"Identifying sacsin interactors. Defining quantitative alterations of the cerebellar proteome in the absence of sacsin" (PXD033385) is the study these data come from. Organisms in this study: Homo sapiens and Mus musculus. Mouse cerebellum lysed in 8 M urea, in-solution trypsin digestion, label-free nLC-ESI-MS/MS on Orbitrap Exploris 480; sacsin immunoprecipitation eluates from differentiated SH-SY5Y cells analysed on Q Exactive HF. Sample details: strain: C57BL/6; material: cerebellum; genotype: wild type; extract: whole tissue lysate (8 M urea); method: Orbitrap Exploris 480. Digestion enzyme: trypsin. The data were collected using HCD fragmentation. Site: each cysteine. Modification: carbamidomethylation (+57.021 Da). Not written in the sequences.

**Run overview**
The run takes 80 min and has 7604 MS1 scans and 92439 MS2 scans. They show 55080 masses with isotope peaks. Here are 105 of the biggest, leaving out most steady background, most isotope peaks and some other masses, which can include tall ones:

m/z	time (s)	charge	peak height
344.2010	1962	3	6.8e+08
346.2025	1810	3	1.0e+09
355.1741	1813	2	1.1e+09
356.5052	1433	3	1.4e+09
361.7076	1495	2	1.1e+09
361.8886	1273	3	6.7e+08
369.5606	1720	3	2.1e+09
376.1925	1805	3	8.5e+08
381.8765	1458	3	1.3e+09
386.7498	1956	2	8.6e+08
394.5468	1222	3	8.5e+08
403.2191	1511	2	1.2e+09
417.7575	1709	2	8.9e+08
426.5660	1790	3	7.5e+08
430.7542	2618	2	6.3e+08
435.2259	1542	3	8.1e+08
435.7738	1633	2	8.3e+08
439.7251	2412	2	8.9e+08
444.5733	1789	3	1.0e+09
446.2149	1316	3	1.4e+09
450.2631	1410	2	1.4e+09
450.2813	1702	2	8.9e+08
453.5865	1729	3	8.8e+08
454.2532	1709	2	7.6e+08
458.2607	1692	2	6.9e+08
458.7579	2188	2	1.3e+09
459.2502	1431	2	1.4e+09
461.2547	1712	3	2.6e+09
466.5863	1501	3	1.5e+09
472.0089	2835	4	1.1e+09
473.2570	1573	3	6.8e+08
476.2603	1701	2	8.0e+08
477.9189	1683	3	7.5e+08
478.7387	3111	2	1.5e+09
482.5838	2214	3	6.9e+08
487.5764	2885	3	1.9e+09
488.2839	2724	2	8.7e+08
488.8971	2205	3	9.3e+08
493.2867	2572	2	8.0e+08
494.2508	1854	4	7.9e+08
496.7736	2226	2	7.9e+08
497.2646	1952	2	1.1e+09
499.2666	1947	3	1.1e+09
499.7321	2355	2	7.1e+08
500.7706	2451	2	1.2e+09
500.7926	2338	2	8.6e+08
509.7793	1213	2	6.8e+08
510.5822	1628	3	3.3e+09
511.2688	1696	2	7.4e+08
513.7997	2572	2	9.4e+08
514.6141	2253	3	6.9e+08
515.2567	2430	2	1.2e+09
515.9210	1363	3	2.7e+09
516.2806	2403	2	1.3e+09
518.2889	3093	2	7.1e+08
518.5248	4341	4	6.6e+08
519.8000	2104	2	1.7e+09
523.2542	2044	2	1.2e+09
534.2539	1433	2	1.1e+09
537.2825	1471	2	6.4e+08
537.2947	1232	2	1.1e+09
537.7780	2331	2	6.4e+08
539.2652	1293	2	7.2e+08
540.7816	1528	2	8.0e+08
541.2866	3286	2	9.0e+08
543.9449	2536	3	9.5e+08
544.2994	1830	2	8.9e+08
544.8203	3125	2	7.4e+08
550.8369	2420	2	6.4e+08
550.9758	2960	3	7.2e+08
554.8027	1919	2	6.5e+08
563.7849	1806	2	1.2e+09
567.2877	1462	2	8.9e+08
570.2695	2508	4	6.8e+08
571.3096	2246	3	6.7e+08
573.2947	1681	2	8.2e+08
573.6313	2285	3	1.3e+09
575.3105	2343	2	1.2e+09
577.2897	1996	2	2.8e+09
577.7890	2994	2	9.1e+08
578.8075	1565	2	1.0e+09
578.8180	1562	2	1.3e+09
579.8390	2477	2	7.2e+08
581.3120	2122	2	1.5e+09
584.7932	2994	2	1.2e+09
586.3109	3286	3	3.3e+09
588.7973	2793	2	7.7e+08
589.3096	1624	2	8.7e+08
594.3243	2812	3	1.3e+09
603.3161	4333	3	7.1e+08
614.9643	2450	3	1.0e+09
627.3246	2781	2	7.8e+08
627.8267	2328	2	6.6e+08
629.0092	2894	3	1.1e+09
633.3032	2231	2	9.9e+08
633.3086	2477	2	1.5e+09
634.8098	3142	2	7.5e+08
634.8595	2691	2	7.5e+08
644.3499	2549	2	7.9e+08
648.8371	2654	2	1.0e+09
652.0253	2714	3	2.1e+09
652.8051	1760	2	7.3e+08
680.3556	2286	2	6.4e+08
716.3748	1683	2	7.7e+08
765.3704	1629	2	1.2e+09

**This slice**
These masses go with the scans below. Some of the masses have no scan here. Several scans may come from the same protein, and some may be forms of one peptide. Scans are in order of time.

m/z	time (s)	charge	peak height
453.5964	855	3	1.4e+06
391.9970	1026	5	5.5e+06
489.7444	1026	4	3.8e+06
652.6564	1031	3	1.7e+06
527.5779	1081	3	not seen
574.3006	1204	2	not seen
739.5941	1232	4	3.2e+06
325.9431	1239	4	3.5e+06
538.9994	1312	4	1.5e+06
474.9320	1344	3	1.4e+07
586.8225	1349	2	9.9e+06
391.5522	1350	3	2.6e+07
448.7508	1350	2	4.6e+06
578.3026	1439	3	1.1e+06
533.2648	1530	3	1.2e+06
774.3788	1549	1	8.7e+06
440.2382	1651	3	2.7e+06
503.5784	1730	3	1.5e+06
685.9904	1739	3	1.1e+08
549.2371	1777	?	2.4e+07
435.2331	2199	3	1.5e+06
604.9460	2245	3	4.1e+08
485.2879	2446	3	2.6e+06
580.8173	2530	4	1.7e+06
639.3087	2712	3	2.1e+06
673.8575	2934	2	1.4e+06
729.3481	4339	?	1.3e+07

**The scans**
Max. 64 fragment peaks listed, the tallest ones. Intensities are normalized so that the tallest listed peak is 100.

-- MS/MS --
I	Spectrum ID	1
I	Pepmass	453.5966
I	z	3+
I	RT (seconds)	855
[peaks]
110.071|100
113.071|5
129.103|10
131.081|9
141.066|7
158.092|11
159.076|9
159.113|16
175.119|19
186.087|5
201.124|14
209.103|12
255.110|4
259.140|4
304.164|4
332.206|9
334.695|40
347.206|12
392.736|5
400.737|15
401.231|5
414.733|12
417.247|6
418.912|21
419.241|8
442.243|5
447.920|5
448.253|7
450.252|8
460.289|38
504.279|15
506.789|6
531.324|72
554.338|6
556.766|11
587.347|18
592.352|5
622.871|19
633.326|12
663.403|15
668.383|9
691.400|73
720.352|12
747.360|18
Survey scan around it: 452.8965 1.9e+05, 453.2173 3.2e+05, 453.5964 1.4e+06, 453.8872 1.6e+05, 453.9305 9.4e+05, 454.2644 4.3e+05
Annotated peaks: y(1) = 175.119, y(3) = 347.206, y(4) = 460.289, y(5) = 531.324, y(6) = 668.383, y(6)^2 = 334.695, y(10)^2 = 587.347, y(11)^2 = 622.871, b(2) = 186.087, b(5) = 554.338, b(6) = 691.400, b(7)^2 = 414.733, b(8)^2 = 450.252, b(9)^2 = 506.789, y(2)-NH3 = 259.140, a(2) = 158.092, a(6) = 663.403, parent-NH3^3 = 447.920, HA internal = 209.103, imm. H = 110.071, parent-NH3^3 M+1 = 448.253
Candidates, best first: {"NAIRVHHALATR": "99%"}

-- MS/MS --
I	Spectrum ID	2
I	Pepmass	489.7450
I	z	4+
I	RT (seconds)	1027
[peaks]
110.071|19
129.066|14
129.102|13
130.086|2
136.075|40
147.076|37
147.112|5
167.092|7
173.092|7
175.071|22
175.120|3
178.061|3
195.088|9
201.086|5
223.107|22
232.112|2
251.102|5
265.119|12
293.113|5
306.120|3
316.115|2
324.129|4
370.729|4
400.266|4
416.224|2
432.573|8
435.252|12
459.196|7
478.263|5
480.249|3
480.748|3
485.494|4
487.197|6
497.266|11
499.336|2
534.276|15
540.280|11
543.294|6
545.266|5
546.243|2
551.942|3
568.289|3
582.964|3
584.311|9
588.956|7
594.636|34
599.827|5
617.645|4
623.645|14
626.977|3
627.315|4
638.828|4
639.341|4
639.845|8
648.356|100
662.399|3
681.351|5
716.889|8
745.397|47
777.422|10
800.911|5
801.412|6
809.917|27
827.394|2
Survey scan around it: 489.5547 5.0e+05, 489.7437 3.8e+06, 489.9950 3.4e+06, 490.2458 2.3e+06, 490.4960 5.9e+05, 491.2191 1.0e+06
Annotated peaks: y(1) = 147.112, y(6)^2 = 370.729, y(7)^2 = 435.252, y(10)^2 = 599.827, y(11)^2 = 648.356, y(11)^3 = 432.573, y(12)^2 = 716.889, y(12)^3 = 478.263, y(13)^2 = 745.397, y(13)^3 = 497.266, y(14)^2 = 809.917, y(14)^3 = 540.280, y(15)^3 = 594.636, y(16)^3 = 623.645, b(2) = 175.071, y(1)-H2O = 129.102, y(1)-NH3 = 130.086, y(11)-NH3^2 = 639.845, y(14)-H2O^2 = 800.911, y(14)-NH3^2 = 801.412, a(2) = 147.076, GH-CO internal = 167.092, GH internal = 195.088, SY-CO internal = 223.107, SY internal = 251.102, YE-CO internal = 265.119, YE internal = 293.113, EGH-H2O internal = 306.120, EGH internal = 324.129, YEGH internal = 487.197, imm. H = 110.071, imm. Y = 136.075
Candidates, best first: {"SSYEGHPLSEERRPSPK": "99%"}

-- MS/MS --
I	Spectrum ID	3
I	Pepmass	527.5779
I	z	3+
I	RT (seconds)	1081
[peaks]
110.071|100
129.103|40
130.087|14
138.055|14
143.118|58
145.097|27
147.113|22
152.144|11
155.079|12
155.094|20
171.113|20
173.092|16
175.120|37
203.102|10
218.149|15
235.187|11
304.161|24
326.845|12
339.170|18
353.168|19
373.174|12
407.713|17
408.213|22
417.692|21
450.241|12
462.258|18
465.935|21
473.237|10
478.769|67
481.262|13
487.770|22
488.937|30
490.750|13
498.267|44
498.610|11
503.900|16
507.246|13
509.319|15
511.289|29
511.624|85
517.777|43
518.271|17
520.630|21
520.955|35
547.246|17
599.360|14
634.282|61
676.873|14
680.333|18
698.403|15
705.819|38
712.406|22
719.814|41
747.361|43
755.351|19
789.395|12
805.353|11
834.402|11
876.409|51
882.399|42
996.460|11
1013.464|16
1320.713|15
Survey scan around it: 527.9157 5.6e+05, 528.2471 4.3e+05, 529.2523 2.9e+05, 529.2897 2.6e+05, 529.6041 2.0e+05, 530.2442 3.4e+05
Annotated peaks: y(1) = 175.120, y(2) = 304.161, y(4) = 547.246, y(5) = 634.282, y(6) = 747.361, y(7) = 876.409, y(8) = 1013.464, y(8)^2 = 507.246, y(12)^2 = 705.819, y(13)^2 = 755.351, y(13)^3 = 503.900, b(2) = 171.113, b(7)^2 = 353.168, b(8)^2 = 417.692, a(2) = 143.118, imm. H = 110.071
Candidates, best first: {"AVT(-h2o)EQGHELSNEER": "65%", "AVTE(-h2o)QGHELSNEER": "20%"}

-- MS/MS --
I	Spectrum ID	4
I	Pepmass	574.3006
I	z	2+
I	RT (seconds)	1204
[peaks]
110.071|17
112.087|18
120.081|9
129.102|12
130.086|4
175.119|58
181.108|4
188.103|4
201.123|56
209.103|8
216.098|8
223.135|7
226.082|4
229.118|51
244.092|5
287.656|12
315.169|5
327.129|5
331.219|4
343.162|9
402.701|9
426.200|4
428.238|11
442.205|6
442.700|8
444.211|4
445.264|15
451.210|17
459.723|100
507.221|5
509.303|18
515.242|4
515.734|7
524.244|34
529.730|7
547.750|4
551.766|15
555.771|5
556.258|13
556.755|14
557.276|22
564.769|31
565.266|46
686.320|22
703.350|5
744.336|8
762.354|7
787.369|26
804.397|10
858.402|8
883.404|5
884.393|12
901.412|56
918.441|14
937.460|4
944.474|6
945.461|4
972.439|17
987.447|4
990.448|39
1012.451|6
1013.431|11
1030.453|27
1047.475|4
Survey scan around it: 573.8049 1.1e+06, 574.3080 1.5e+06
Annotated peaks: no ion series assigned
Candidates, best first: no reliable match
Several fragments fit a peptide of similar m/z: VENTEENRR (2+, m/z 573.78): y(1) = 175.119, b(2) = 229.118, y(2) = 331.219, b(3) = 343.162, b(4) = 444.211, y(3) = 445.264, y(5) = 703.350, y(6) = 804.397, y(7) = 918.441, b(8) = 972.439, y(8) = 1047.475

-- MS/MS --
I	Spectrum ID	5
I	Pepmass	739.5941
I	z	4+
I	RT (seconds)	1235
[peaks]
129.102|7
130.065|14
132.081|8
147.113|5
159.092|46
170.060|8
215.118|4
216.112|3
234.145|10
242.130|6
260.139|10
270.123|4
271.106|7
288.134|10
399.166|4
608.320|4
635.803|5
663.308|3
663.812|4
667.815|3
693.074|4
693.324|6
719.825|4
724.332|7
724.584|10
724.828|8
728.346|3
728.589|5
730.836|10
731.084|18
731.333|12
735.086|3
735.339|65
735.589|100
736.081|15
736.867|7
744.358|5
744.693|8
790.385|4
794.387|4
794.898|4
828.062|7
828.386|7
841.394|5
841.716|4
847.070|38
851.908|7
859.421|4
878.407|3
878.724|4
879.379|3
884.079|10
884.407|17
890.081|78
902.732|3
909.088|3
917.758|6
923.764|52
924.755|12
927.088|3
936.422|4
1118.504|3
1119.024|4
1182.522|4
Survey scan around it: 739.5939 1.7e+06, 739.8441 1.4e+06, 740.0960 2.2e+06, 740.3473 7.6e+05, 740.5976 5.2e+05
Annotated peaks: y(1) = 147.113, y(2) = 234.145, y(8) = 859.421, y(11)^2 = 608.320, y(13)^2 = 736.867, y(14)^2 = 794.387, y(15)^2 = 851.908, y(18)^3 = 663.308, y(20)^3 = 744.358, y(23)^3 = 828.062, y(24)^3 = 847.070, y(25)^3 = 890.081, y(25)^4 = 667.815, y(26)^3 = 923.764, y(26)^4 = 693.074, b(2) = 288.134, b(23)^3 = 841.716, b(24)^3 = 884.407, y(1)-H2O = 129.102, b(2)-H2O = 270.123, b(3)-H2O = 399.166, a(2) = 260.139, parent-H2O^4 = 735.086, parent-NH3^4 = 735.339, imm. W = 159.092, y(26)^4 M+1 = 693.324, parent-NH3^4 M+1 = 735.589, y(20)^3 M+1 = 744.693
Candidates, best first: {"WTEGGGHSREGVDDQESLRPSNQQASK": "99%"}

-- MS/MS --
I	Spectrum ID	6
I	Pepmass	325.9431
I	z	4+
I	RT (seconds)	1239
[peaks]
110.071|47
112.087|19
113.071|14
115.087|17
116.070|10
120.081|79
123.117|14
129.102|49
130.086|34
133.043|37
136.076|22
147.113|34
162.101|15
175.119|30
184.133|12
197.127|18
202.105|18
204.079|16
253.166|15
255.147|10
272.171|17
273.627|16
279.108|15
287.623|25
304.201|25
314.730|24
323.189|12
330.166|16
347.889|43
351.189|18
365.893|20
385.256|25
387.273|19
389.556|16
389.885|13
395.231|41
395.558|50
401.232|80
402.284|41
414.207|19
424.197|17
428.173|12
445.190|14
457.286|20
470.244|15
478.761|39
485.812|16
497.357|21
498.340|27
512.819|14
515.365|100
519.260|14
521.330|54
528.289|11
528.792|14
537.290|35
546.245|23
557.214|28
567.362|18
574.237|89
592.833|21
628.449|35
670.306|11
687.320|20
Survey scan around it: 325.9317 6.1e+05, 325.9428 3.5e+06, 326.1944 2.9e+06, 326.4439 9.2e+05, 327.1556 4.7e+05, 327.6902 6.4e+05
Annotated peaks: y(1) = 147.113, y(3) = 402.284, y(4) = 515.365, y(5) = 628.449, y(5)^2 = 314.730, y(6)^3 = 253.166, y(8)^2 = 485.812, y(9)^2 = 521.330, y(9)^3 = 347.889, y(10)^3 = 401.232, b(9)^2 = 528.289, y(1)-H2O = 129.102, y(1)-NH3 = 130.086, y(3)-NH3 = 385.256, y(4)-H2O = 497.357, y(4)-NH3 = 498.340, y(9)-NH3^2 = 512.819, y(10)-NH3^2 = 592.833, ARGE internal = 414.207, imm. R-NH3 = 112.087, imm. C(cam) = 133.043
Candidates, best first: {"VCARGEIIRVK": "99%"}

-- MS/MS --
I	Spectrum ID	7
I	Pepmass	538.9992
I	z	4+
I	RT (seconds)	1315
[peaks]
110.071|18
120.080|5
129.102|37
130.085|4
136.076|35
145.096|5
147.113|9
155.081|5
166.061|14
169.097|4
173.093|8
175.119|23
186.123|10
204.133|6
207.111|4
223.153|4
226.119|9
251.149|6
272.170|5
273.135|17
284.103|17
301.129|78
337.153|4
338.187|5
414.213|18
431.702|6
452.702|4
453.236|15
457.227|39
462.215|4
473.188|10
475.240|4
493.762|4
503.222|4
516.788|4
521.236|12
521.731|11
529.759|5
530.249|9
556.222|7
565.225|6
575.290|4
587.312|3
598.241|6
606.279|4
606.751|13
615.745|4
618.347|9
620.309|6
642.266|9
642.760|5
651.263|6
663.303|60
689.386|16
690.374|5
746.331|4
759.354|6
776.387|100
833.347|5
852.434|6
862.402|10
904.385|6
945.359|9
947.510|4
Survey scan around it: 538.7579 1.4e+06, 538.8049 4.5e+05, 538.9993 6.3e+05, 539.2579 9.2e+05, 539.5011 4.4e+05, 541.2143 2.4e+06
Annotated peaks: y(1) = 147.113, y(5) = 618.347, y(6) = 689.386, y(7) = 852.434, b(7) = 945.359, b(7)^2 = 473.188, b(9)^2 = 565.225, b(10)^2 = 615.745, b(11)^2 = 651.263, y(1)-H2O = 129.102, y(1)-NH3 = 130.085, y(8)-H2O^2 = 453.236, b(9)-H2O^2 = 556.222, b(10)-H2O^2 = 606.751, b(11)-H2O^2 = 642.266, b(11)-NH3^2 = 642.760, imm. H = 110.071, imm. Y = 136.076
Candidates, best first: {"YREDHEDPSTAYADEVKK": "90%"}

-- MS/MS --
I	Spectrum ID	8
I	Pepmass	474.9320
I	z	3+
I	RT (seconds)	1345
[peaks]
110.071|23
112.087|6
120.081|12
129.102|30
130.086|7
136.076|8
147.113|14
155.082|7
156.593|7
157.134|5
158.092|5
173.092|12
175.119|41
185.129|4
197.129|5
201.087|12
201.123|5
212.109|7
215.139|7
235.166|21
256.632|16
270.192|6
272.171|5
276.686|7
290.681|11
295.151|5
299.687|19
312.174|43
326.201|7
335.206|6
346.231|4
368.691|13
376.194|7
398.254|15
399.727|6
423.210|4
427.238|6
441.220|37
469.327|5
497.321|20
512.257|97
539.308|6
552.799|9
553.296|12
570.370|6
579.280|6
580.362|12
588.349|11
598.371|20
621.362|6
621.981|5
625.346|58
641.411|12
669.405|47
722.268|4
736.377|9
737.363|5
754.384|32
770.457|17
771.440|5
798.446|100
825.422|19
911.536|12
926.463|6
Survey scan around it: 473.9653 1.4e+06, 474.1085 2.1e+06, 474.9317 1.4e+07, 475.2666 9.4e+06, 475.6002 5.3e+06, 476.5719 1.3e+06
Annotated peaks: y(1) = 175.119, y(2) = 312.174, y(2)^2 = 156.593, y(3) = 441.220, y(4) = 512.257, y(4)^2 = 256.632, y(5) = 625.346, y(6) = 754.384, y(7) = 825.422, y(8) = 926.463, b(2) = 270.192, b(3) = 398.254, b(4) = 497.321, b(5) = 598.371, b(5)^2 = 299.687, b(6) = 669.405, b(6)^2 = 335.206, b(7) = 798.446, b(7)^2 = 399.727, b(8) = 911.536, y(1)-NH3 = 158.092, y(2)-NH3 = 295.151, y(3)-H2O = 423.210, y(3)-H2O^2 = 212.109, y(6)-H2O = 736.377, y(6)-NH3 = 737.363, y(6)-H2O^2 = 368.691, b(5)-H2O = 580.362, b(5)-H2O^2 = 290.681, b(6)-H2O^2 = 326.201, a(4) = 469.327, a(5) = 570.370, a(6) = 641.411, a(7) = 770.457, TA-H2O internal = 155.082, LA-CO internal = 157.134, TA internal = 173.092, LA internal = 185.129, AE internal = 201.087, VT internal = 201.123, imm. H = 110.071, imm. R-NH3 = 112.087
Candidates, best first: {"LRQVTAELAEHR": "99%"}

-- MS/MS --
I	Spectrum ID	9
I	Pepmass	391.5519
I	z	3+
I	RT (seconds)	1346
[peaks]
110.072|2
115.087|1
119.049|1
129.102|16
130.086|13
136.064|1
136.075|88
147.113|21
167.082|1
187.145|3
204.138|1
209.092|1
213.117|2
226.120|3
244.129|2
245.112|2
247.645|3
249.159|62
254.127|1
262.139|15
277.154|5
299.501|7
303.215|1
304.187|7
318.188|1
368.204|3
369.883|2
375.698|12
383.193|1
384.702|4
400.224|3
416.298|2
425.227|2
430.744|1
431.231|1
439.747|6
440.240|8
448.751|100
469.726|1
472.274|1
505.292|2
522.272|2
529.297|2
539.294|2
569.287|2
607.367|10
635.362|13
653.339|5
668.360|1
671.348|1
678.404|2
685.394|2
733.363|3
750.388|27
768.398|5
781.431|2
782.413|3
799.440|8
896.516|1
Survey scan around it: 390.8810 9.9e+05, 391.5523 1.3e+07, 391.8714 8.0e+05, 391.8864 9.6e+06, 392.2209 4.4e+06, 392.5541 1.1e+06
Annotated peaks: y(1) = 147.113, y(2) = 262.139, y(4) = 472.274, y(5) = 529.297, y(6) = 685.394, y(7) = 799.440, y(7)^2 = 400.224, y(8)^2 = 448.751, y(8)^3 = 299.501, y(9)^2 = 505.292, b(2) = 277.154, y(1)-H2O = 129.102, y(1)-NH3 = 130.086, y(2)-H2O = 244.129, y(2)-NH3 = 245.112, y(7)-H2O = 781.431, y(7)-NH3 = 782.413, y(8)-H2O^2 = 439.747, y(8)-NH3^2 = 440.240, a(2) = 249.159, PNR internal = 368.204, GPLD internal = 383.193, PNRG internal = 425.227, PNRGPL internal = 635.362, imm. Y = 136.075
Candidates, best first: {"YIPNRGPLDK": "99%"}

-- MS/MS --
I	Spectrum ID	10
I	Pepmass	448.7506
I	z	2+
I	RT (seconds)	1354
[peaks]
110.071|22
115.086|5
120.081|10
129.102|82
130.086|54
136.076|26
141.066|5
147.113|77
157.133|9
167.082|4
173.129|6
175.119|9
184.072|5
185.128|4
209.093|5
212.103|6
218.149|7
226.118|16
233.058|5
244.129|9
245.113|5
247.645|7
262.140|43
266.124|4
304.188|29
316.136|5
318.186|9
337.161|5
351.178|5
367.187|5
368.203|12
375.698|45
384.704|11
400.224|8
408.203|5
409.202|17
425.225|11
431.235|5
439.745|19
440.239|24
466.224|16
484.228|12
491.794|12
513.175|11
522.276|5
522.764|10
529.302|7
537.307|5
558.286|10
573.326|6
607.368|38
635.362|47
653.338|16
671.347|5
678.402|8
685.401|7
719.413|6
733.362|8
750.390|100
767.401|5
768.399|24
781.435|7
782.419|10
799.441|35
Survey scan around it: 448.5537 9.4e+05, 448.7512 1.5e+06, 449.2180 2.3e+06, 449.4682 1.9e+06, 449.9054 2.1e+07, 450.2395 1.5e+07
Compared with scan 9, the neutral mass is about 276.15 Da lighter. The two peak together, so the shorter may have broken off the longer in the ion source. Shared peaks include that scan's y(1), y(2), y(5), y(6), y(7) and y(7)^2.
Annotated peaks: y(1) = 147.113, y(2) = 262.140, y(5) = 529.302, y(6) = 685.401, y(7) = 799.441, y(7)^2 = 400.224, b(2) = 212.103, b(3) = 368.203, b(4) = 425.225, b(5) = 522.276, b(6) = 635.362, b(6)^2 = 318.186, b(7) = 750.390, b(7)^2 = 375.698, y(1)-H2O = 129.102, y(1)-NH3 = 130.086, y(2)-H2O = 244.129, y(2)-NH3 = 245.113, y(7)-H2O = 781.435, y(7)-NH3 = 782.419, b(3)-NH3 = 351.178, b(4)-NH3 = 408.203, b(7)-NH3 = 733.362, b(7)-NH3^2 = 367.187, a(6) = 607.368, parent-H2O^2 = 439.745, parent-NH3^2 = 440.239
Candidates, best first: {"PNRGPLDK": "99%"}

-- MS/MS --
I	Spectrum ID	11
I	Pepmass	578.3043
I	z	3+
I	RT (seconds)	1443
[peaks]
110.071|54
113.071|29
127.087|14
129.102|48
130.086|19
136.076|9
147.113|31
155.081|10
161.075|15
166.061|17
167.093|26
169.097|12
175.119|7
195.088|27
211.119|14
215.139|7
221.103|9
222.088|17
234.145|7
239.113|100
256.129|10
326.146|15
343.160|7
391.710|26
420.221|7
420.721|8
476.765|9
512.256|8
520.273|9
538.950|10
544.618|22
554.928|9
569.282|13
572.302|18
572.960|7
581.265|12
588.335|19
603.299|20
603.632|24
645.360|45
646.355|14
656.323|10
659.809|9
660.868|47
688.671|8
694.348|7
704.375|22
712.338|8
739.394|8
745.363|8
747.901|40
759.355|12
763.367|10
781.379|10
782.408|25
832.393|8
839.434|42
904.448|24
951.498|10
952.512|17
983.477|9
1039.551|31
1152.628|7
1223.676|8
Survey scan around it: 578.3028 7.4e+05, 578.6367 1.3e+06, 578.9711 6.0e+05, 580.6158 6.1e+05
Annotated peaks: y(1) = 147.113, y(2) = 234.145, y(6) = 588.335, y(7) = 645.360, y(8) = 782.408, y(8)^2 = 391.710, y(9) = 839.434, y(9)^2 = 420.221, y(10) = 952.512, y(10)^2 = 476.765, y(11) = 1039.551, y(11)^2 = 520.273, y(12) = 1152.628, y(13) = 1223.676, y(14)^2 = 660.868, y(15)^2 = 704.375, y(16)^2 = 747.901, y(17)^3 = 544.618, b(2) = 239.113, b(3) = 326.146, b(6) = 581.265, b(7) = 694.348, b(8) = 781.379, b(10) = 951.498, y(1)-H2O = 129.102, y(1)-NH3 = 130.086, y(16)-NH3^2 = 739.394, b(2)-H2O = 221.103, b(8)-H2O = 763.367, a(2) = 211.119, parent-H2O^3 = 572.302, GP-CO internal = 127.087, GP internal = 155.081, GH-CO internal = 167.093, PA internal = 169.097, GH internal = 195.088, SPA internal = 256.129, SSPA internal = 343.160, imm. H = 110.071
Candidates, best first: {"THSSPALSLGHGPVTGSK": "99%"}

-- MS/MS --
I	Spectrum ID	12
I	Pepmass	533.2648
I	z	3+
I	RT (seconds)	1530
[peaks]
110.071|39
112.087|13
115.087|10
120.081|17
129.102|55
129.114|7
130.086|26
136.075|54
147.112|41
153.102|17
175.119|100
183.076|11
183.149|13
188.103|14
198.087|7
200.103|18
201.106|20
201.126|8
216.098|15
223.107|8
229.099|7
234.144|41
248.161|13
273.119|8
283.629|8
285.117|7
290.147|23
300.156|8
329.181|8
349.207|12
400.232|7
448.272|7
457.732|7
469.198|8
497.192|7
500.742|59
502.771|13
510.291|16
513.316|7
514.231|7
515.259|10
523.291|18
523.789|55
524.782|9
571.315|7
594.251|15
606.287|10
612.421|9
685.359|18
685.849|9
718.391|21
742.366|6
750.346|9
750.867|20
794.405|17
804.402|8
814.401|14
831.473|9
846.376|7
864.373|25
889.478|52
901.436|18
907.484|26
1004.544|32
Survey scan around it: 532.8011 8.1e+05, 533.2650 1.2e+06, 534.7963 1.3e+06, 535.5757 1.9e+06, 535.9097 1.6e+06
Annotated peaks: y(1) = 147.112, y(2) = 248.161, y(3) = 349.207, y(4) = 448.272, y(7) = 794.405, y(8) = 907.484, y(9) = 1004.544, y(9)^2 = 502.771, y(10)^2 = 571.315, y(13)^2 = 685.359, y(14)^2 = 750.867, b(2) = 229.099, b(6) = 594.251, y(1)-H2O = 129.102, y(1)-NH3 = 130.086, y(8)-H2O = 889.478, y(14)-NH3^2 = 742.366, a(2) = 201.106, imm. H = 110.071
Candidates, best first: {"PMGNGHPISCVVTTK": "99%"}

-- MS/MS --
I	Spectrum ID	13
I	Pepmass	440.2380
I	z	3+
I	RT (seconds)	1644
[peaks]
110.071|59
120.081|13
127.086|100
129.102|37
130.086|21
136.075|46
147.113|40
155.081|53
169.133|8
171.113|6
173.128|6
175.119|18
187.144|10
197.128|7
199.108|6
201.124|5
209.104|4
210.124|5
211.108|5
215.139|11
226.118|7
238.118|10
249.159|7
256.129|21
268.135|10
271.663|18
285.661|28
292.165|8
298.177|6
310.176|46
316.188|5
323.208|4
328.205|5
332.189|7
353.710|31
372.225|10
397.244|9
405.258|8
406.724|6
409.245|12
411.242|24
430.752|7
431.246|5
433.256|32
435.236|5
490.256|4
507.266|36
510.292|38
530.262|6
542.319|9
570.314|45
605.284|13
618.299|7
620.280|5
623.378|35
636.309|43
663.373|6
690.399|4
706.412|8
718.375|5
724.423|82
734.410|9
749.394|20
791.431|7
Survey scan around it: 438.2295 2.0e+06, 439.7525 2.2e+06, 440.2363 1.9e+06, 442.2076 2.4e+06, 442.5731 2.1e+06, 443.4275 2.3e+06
Annotated peaks: y(1) = 175.119, y(4) = 507.266, y(5) = 636.309, y(6) = 749.394, b(3) = 433.256, b(4) = 570.314, b(4)^2 = 285.661, b(6)^2 = 406.724, b(7)^2 = 435.236, y(5)-H2O = 618.299, b(2)-NH3^2 = 127.086, a(3) = 405.258, a(4) = 542.319, imm. H = 110.071, imm. F = 120.081, imm. Y = 136.075
Candidates, best first: {"RLYHLEGFQR": "99%"}
Likely also present: GPTLTVYK (2+, m/z 439.75): y(1) = 147.113, b(2) = 155.081, b(3) = 256.129, y(2) = 310.176, y(3) = 409.245, y(4) = 510.292, y(5) = 623.378, y(6) = 724.423

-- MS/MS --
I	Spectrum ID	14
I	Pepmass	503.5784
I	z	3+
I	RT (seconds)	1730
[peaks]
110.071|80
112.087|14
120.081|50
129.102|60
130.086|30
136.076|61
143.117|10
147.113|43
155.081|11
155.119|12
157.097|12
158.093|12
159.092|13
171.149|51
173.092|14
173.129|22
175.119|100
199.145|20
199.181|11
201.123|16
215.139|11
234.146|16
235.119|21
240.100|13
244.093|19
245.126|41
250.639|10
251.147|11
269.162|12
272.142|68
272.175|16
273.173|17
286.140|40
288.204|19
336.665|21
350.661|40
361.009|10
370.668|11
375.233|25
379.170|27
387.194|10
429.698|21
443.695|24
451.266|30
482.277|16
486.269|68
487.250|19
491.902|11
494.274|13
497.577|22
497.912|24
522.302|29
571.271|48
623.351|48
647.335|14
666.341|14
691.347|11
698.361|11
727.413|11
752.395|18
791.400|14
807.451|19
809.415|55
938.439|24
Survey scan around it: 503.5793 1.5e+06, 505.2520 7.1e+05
Annotated peaks: y(1) = 175.119, y(2) = 288.204, y(3) = 451.266, y(4) = 522.302, y(5) = 623.351, y(6) = 752.395, y(7) = 809.415, b(4) = 571.271, b(4)^2 = 286.140, b(5)^2 = 350.661, b(6)^2 = 379.170, b(7)^2 = 443.695, y(1)-NH3 = 158.093, y(7)-H2O = 791.400, parent-H2O^3 = 497.577, TA-H2O internal = 155.081, TA internal = 173.092, imm. H = 110.071, imm. R-NH3 = 112.087, imm. F = 120.081, imm. Y = 136.076, parent-H2O^3 M+1 = 497.912
Candidates, best first: {"(carb)-FRSHEGETAYIR": "85%"}

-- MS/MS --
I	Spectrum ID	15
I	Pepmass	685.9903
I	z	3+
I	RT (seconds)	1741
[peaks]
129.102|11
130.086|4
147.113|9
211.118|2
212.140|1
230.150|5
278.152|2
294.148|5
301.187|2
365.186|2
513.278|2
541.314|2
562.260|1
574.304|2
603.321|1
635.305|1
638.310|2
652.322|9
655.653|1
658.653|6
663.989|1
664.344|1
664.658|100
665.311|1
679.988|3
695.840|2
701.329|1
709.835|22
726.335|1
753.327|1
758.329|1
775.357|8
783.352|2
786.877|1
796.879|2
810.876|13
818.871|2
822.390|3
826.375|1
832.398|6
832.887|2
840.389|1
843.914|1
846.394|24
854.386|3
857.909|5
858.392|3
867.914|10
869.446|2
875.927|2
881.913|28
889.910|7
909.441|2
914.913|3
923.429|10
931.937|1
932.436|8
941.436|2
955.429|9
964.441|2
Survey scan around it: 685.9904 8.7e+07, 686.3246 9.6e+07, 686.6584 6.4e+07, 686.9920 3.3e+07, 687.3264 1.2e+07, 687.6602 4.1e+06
Annotated peaks: y(1) = 147.113, y(2) = 294.148, y(3) = 365.186, y(7) = 753.327, y(13)^2 = 758.329, y(16)^2 = 914.913, b(5) = 541.314, b(8) = 869.446, b(9)^2 = 513.278, b(11)^2 = 652.322, b(12)^2 = 709.835, b(13)^2 = 775.357, b(14)^2 = 810.876, b(15)^2 = 846.394, b(16)^2 = 881.913, b(17)^2 = 955.429, y(1)-H2O = 129.102, y(1)-NH3 = 130.086, y(2)-CH4SO = 230.150, y(3)-CH4SO = 301.187, y(6)-CH4SO = 574.304, y(13)-CH4SO^2 = 726.335, b(2)-NH3 = 211.118, b(12)-NH3^2 = 701.329, parent-CH4SO^3 = 664.658, parent-H2O^3 = 679.988
Candidates, best first: {"ARLAEQAERYDDMAAAM(ox)K": "75%", "ARLAEQAERYDDMASAMK": "10%"}

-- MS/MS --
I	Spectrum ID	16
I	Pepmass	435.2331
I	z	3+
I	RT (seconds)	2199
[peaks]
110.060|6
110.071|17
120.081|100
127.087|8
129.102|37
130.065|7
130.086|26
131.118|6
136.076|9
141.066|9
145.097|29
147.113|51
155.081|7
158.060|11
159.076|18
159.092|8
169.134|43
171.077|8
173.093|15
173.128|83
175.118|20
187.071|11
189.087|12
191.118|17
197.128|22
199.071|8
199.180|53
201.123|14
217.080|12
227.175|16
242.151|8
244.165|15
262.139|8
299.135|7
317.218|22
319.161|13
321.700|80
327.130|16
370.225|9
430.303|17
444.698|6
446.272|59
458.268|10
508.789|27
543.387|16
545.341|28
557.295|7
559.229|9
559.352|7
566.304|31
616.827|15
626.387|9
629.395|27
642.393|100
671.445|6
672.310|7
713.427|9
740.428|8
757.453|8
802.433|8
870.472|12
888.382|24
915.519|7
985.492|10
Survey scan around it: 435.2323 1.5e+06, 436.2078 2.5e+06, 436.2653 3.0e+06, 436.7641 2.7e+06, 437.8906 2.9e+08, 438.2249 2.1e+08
Annotated peaks: y(1) = 147.113, y(2) = 262.139, y(3) = 319.161, y(7) = 802.433, y(8) = 915.519, y(8)^2 = 458.268, y(9)^2 = 508.789, y(10)^2 = 566.304, y(11)^2 = 616.827, b(2) = 173.093, y(1)-H2O = 129.102, y(1)-NH3 = 130.086, y(10)-H2O^2 = 557.295, b(2)-H2O = 155.081, a(2) = 145.097
Candidates, best first: {"ATDTLDRVLGDK": "99%"}

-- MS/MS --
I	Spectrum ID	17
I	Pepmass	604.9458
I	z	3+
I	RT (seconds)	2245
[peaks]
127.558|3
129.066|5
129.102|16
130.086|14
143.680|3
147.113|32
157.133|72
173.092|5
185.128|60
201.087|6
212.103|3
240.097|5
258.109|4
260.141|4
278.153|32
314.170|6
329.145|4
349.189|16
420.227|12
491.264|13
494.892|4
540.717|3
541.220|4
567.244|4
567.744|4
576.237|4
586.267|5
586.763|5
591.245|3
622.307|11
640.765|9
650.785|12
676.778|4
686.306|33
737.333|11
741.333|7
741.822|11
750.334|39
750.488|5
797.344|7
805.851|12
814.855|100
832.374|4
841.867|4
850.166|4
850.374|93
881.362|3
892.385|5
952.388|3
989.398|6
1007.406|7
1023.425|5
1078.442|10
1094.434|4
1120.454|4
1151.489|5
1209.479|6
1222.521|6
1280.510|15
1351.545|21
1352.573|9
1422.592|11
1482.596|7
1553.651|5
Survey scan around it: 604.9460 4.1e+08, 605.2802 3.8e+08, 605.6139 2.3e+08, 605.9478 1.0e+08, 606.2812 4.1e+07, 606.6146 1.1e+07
Annotated peaks: y(1) = 147.113, y(2) = 278.153, y(3) = 349.189, y(4) = 420.227, y(5) = 491.264, y(6) = 622.307, y(7) = 737.333, y(10)^2 = 586.267, y(11)^2 = 650.785, y(12)^2 = 686.306, y(13)^2 = 750.334, y(14)^2 = 814.855, y(15)^2 = 850.374, b(2) = 185.128, b(3) = 314.170, y(1)-H2O = 129.102, y(1)-NH3 = 130.086, y(2)-H2O = 260.141, y(13)-H2O^2 = 741.333, y(13)-NH3^2 = 741.822, y(14)-H2O^2 = 805.851, y(15)-NH3^2 = 841.867, a(2) = 157.133, AE-CO internal = 173.092, AE internal = 201.087, EQ-H2O internal = 240.097, EQ internal = 258.109, AEQ internal = 329.145
Candidates, best first: {"LAEQAERYDDMAAAMK": "99%"}

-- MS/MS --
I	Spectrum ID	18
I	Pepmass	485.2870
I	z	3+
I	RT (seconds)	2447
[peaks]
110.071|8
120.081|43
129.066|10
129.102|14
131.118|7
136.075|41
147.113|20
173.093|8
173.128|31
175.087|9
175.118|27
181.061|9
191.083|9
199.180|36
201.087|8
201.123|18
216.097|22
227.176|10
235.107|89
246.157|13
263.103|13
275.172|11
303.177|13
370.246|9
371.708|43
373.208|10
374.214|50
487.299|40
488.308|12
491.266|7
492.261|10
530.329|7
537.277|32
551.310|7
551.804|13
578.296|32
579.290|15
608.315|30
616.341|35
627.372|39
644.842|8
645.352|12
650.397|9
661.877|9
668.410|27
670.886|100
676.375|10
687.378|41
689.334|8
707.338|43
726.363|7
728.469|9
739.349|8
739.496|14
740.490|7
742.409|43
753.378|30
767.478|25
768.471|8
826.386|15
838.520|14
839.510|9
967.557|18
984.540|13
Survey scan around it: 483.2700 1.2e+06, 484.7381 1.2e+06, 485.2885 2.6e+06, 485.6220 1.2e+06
Annotated peaks: y(1) = 175.118, y(2) = 246.157, y(3) = 374.214, y(4) = 487.299, y(5) = 616.341, y(6) = 687.378, y(9) = 984.540, y(11)^2 = 627.372, y(12)^2 = 670.886, b(2) = 201.123, b(6) = 668.410, b(7) = 767.478, b(8) = 838.520, b(9) = 967.557, y(12)-H2O^2 = 661.877, b(6)-H2O = 650.397, a(2) = 173.128
Candidates, best first: {"LSLRPTVAELQAR": "99%"}

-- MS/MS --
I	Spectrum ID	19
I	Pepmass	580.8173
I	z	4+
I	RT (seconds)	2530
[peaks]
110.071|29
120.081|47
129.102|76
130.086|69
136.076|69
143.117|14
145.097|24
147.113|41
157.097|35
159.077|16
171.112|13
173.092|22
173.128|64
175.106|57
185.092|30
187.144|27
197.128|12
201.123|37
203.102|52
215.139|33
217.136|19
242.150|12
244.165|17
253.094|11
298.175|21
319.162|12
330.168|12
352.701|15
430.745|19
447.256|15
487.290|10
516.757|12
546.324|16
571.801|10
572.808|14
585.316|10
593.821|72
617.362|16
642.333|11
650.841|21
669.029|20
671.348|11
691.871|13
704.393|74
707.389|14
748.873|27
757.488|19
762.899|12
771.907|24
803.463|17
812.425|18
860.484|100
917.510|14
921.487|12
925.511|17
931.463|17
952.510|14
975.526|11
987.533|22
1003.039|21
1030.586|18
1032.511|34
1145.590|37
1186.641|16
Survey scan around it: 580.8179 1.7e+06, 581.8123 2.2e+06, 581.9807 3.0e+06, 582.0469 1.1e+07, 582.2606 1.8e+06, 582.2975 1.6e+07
Annotated peaks: y(1) = 147.113, y(3) = 319.162, y(4) = 447.256, y(5) = 546.324, y(6) = 617.362, y(7) = 704.393, y(7)^2 = 352.701, y(8) = 803.463, y(9) = 860.484, y(9)^2 = 430.745, y(10)^2 = 487.290, y(11) = 1030.586, y(19)^2 = 952.510, y(20)^2 = 1003.039, y(20)^3 = 669.029, b(2) = 203.102, y(1)-H2O = 129.102, y(1)-NH3 = 130.086, b(2)-H2O = 185.092, b(3)-H2O = 298.175, a(2) = 175.106, GL-CO internal = 143.117, GV internal = 157.097, TG internal = 159.077, GL internal = 171.112, TL-CO internal = 187.144, TL-H2O internal = 197.128, TL internal = 215.139, imm. Y = 136.076
Candidates, best first: {"TTLTGLRPGTEYGIGVSAVKGDK": "99%"}

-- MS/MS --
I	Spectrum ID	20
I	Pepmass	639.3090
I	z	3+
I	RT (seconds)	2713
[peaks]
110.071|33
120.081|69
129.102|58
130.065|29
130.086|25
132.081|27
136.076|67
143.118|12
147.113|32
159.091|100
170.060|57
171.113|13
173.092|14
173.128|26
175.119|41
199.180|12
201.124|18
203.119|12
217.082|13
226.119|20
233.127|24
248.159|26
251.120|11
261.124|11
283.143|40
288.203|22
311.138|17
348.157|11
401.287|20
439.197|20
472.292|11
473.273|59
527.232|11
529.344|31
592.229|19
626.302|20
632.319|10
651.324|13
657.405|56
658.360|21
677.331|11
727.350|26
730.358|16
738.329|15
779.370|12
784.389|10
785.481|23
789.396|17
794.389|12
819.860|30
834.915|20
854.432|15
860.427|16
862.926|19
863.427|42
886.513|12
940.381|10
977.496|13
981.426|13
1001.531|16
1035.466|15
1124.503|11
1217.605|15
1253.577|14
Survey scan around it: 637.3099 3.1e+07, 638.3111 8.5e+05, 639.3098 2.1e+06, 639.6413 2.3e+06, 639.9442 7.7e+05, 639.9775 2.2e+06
Annotated peaks: y(1) = 175.119, y(2) = 288.203, y(3) = 401.287, y(4) = 529.344, y(5) = 657.405, y(7) = 886.513, y(8) = 1001.531, y(10) = 1217.605, b(2) = 311.138, b(3) = 439.197, y(12)-H2O^2 = 730.358, y(13)-H2O^2 = 794.389, a(2) = 283.143, PYS internal = 348.157, PYSED internal = 592.229, imm. F = 120.081, imm. Y = 136.076
Candidates, best first: {"FYQPYSEDTQQQIIR": "99%"}

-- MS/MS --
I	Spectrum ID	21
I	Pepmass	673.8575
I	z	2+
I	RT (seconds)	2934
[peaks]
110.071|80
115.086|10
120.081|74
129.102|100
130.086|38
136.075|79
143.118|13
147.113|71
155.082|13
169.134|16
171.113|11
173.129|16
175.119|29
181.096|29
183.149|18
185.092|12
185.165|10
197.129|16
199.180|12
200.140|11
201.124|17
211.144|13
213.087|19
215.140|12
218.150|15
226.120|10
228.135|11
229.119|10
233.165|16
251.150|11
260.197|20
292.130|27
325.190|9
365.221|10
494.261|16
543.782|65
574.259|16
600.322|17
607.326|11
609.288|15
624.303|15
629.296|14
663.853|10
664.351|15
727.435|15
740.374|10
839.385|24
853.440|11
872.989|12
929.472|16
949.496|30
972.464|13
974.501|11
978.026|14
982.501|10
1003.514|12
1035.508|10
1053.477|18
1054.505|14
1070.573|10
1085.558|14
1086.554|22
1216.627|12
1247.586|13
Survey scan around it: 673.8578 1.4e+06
Annotated peaks: y(1) = 147.113, y(2) = 218.150, y(3) = 365.221, y(4) = 494.261, y(8) = 949.496, y(9) = 1086.554, y(9)^2 = 543.782, y(10)^2 = 600.322, b(6) = 740.374, b(8) = 982.501, y(1)-H2O = 129.102, y(1)-NH3 = 130.086, y(2)-H2O = 200.140, y(2)-NH3 = 201.124, b(5)-H2O = 609.288, a(2) = 233.165, imm. H = 110.071, imm. F = 120.081
Candidates, best first: {"FLHDNIIEFAK": "99%"}

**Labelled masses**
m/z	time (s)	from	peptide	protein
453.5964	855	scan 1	NAIRVHHALATR	Psd2
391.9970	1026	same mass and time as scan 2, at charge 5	SSYEGHPLSEERRPSPK	Chgb
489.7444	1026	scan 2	SSYEGHPLSEERRPSPK	Chgb
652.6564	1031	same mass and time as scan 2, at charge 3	SSYEGHPLSEERRPSPK	Chgb
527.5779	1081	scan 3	AVT(-h2o)EQGHELSNEER (site uncertain)	Ywhab
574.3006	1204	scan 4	unknown	-
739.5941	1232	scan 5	WTEGGGHSREGVDDQESLRPSNQQASK	Chgb
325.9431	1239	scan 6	VCARGEIIRVK	Ppa1
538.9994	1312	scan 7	YREDHEDPSTAYADEVKK	Etnppl
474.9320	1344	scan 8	LRQVTAELAEHR	Psd2
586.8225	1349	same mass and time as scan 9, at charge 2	YIPNRGPLDK	Rpl10
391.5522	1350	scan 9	YIPNRGPLDK	Rpl10
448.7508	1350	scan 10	PNRGPLDK	Rpl10
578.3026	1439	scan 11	THSSPALSLGHGPVTGSK	Psd2
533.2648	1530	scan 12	PMGNGHPISCVVTTK	Etnppl
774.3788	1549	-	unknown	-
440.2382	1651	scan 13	RLYHLEGFQR	Psd2
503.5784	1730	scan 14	(carb)-FRSHEGETAYIR	Srsf1
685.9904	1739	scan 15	ARLAEQAERYDDMAAAM(ox)K (uncertain)	Ywhag, if the peptide is right
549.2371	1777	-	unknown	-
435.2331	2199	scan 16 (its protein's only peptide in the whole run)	ATDTLDRVLGDK	Gfm2 (rests on one peptide)
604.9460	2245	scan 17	LAEQAERYDDMAAAMK	Ywhab (or a close relative)
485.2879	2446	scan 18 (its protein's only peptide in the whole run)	LSLRPTVAELQAR	PHACTR2 (rests on one peptide)
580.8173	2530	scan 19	TTLTGLRPGTEYGIGVSAVKGDK	Tnc
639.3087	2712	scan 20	FYQPYSEDTQQQIIR	Ap3s1
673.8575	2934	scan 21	FLHDNIIEFAK	Etnppl
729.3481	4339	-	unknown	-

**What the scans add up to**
- Scans 1, 8, 11 and 13: 4 peptides of PH and SEC7 domain-containing protein 2 (Psd2, Q6P1I6). These scans cover residues 317-326, 568-579, 664-675 and 743-760 of its 770 residues.
- Scans 2 and 5: 2 peptides of Secretogranin-1 (Chgb, P16014). These scans cover residues 122-148 and 300-316 of its 677 residues.
- Scans 3 and 17: 2 peptides of 14-3-3 protein beta/alpha (Ywhab, Q9CQV8). These scans cover residues 14-43 of its 246 residues. 1 of the peptides could also come from a close relative.
- Scans 7, 12 and 21: 3 peptides of Ethanolamine-phosphate phospho-lyase (Etnppl, Q8BWU8). These scans cover residues 83-93, 178-195 and 279-293 of its 499 residues.
- Scans 9 and 10: 2 peptides of Large ribosomal subunit protein uL16 (Rpl10, Q6ZWV3). These scans cover residues 199-208 of its 214 residues.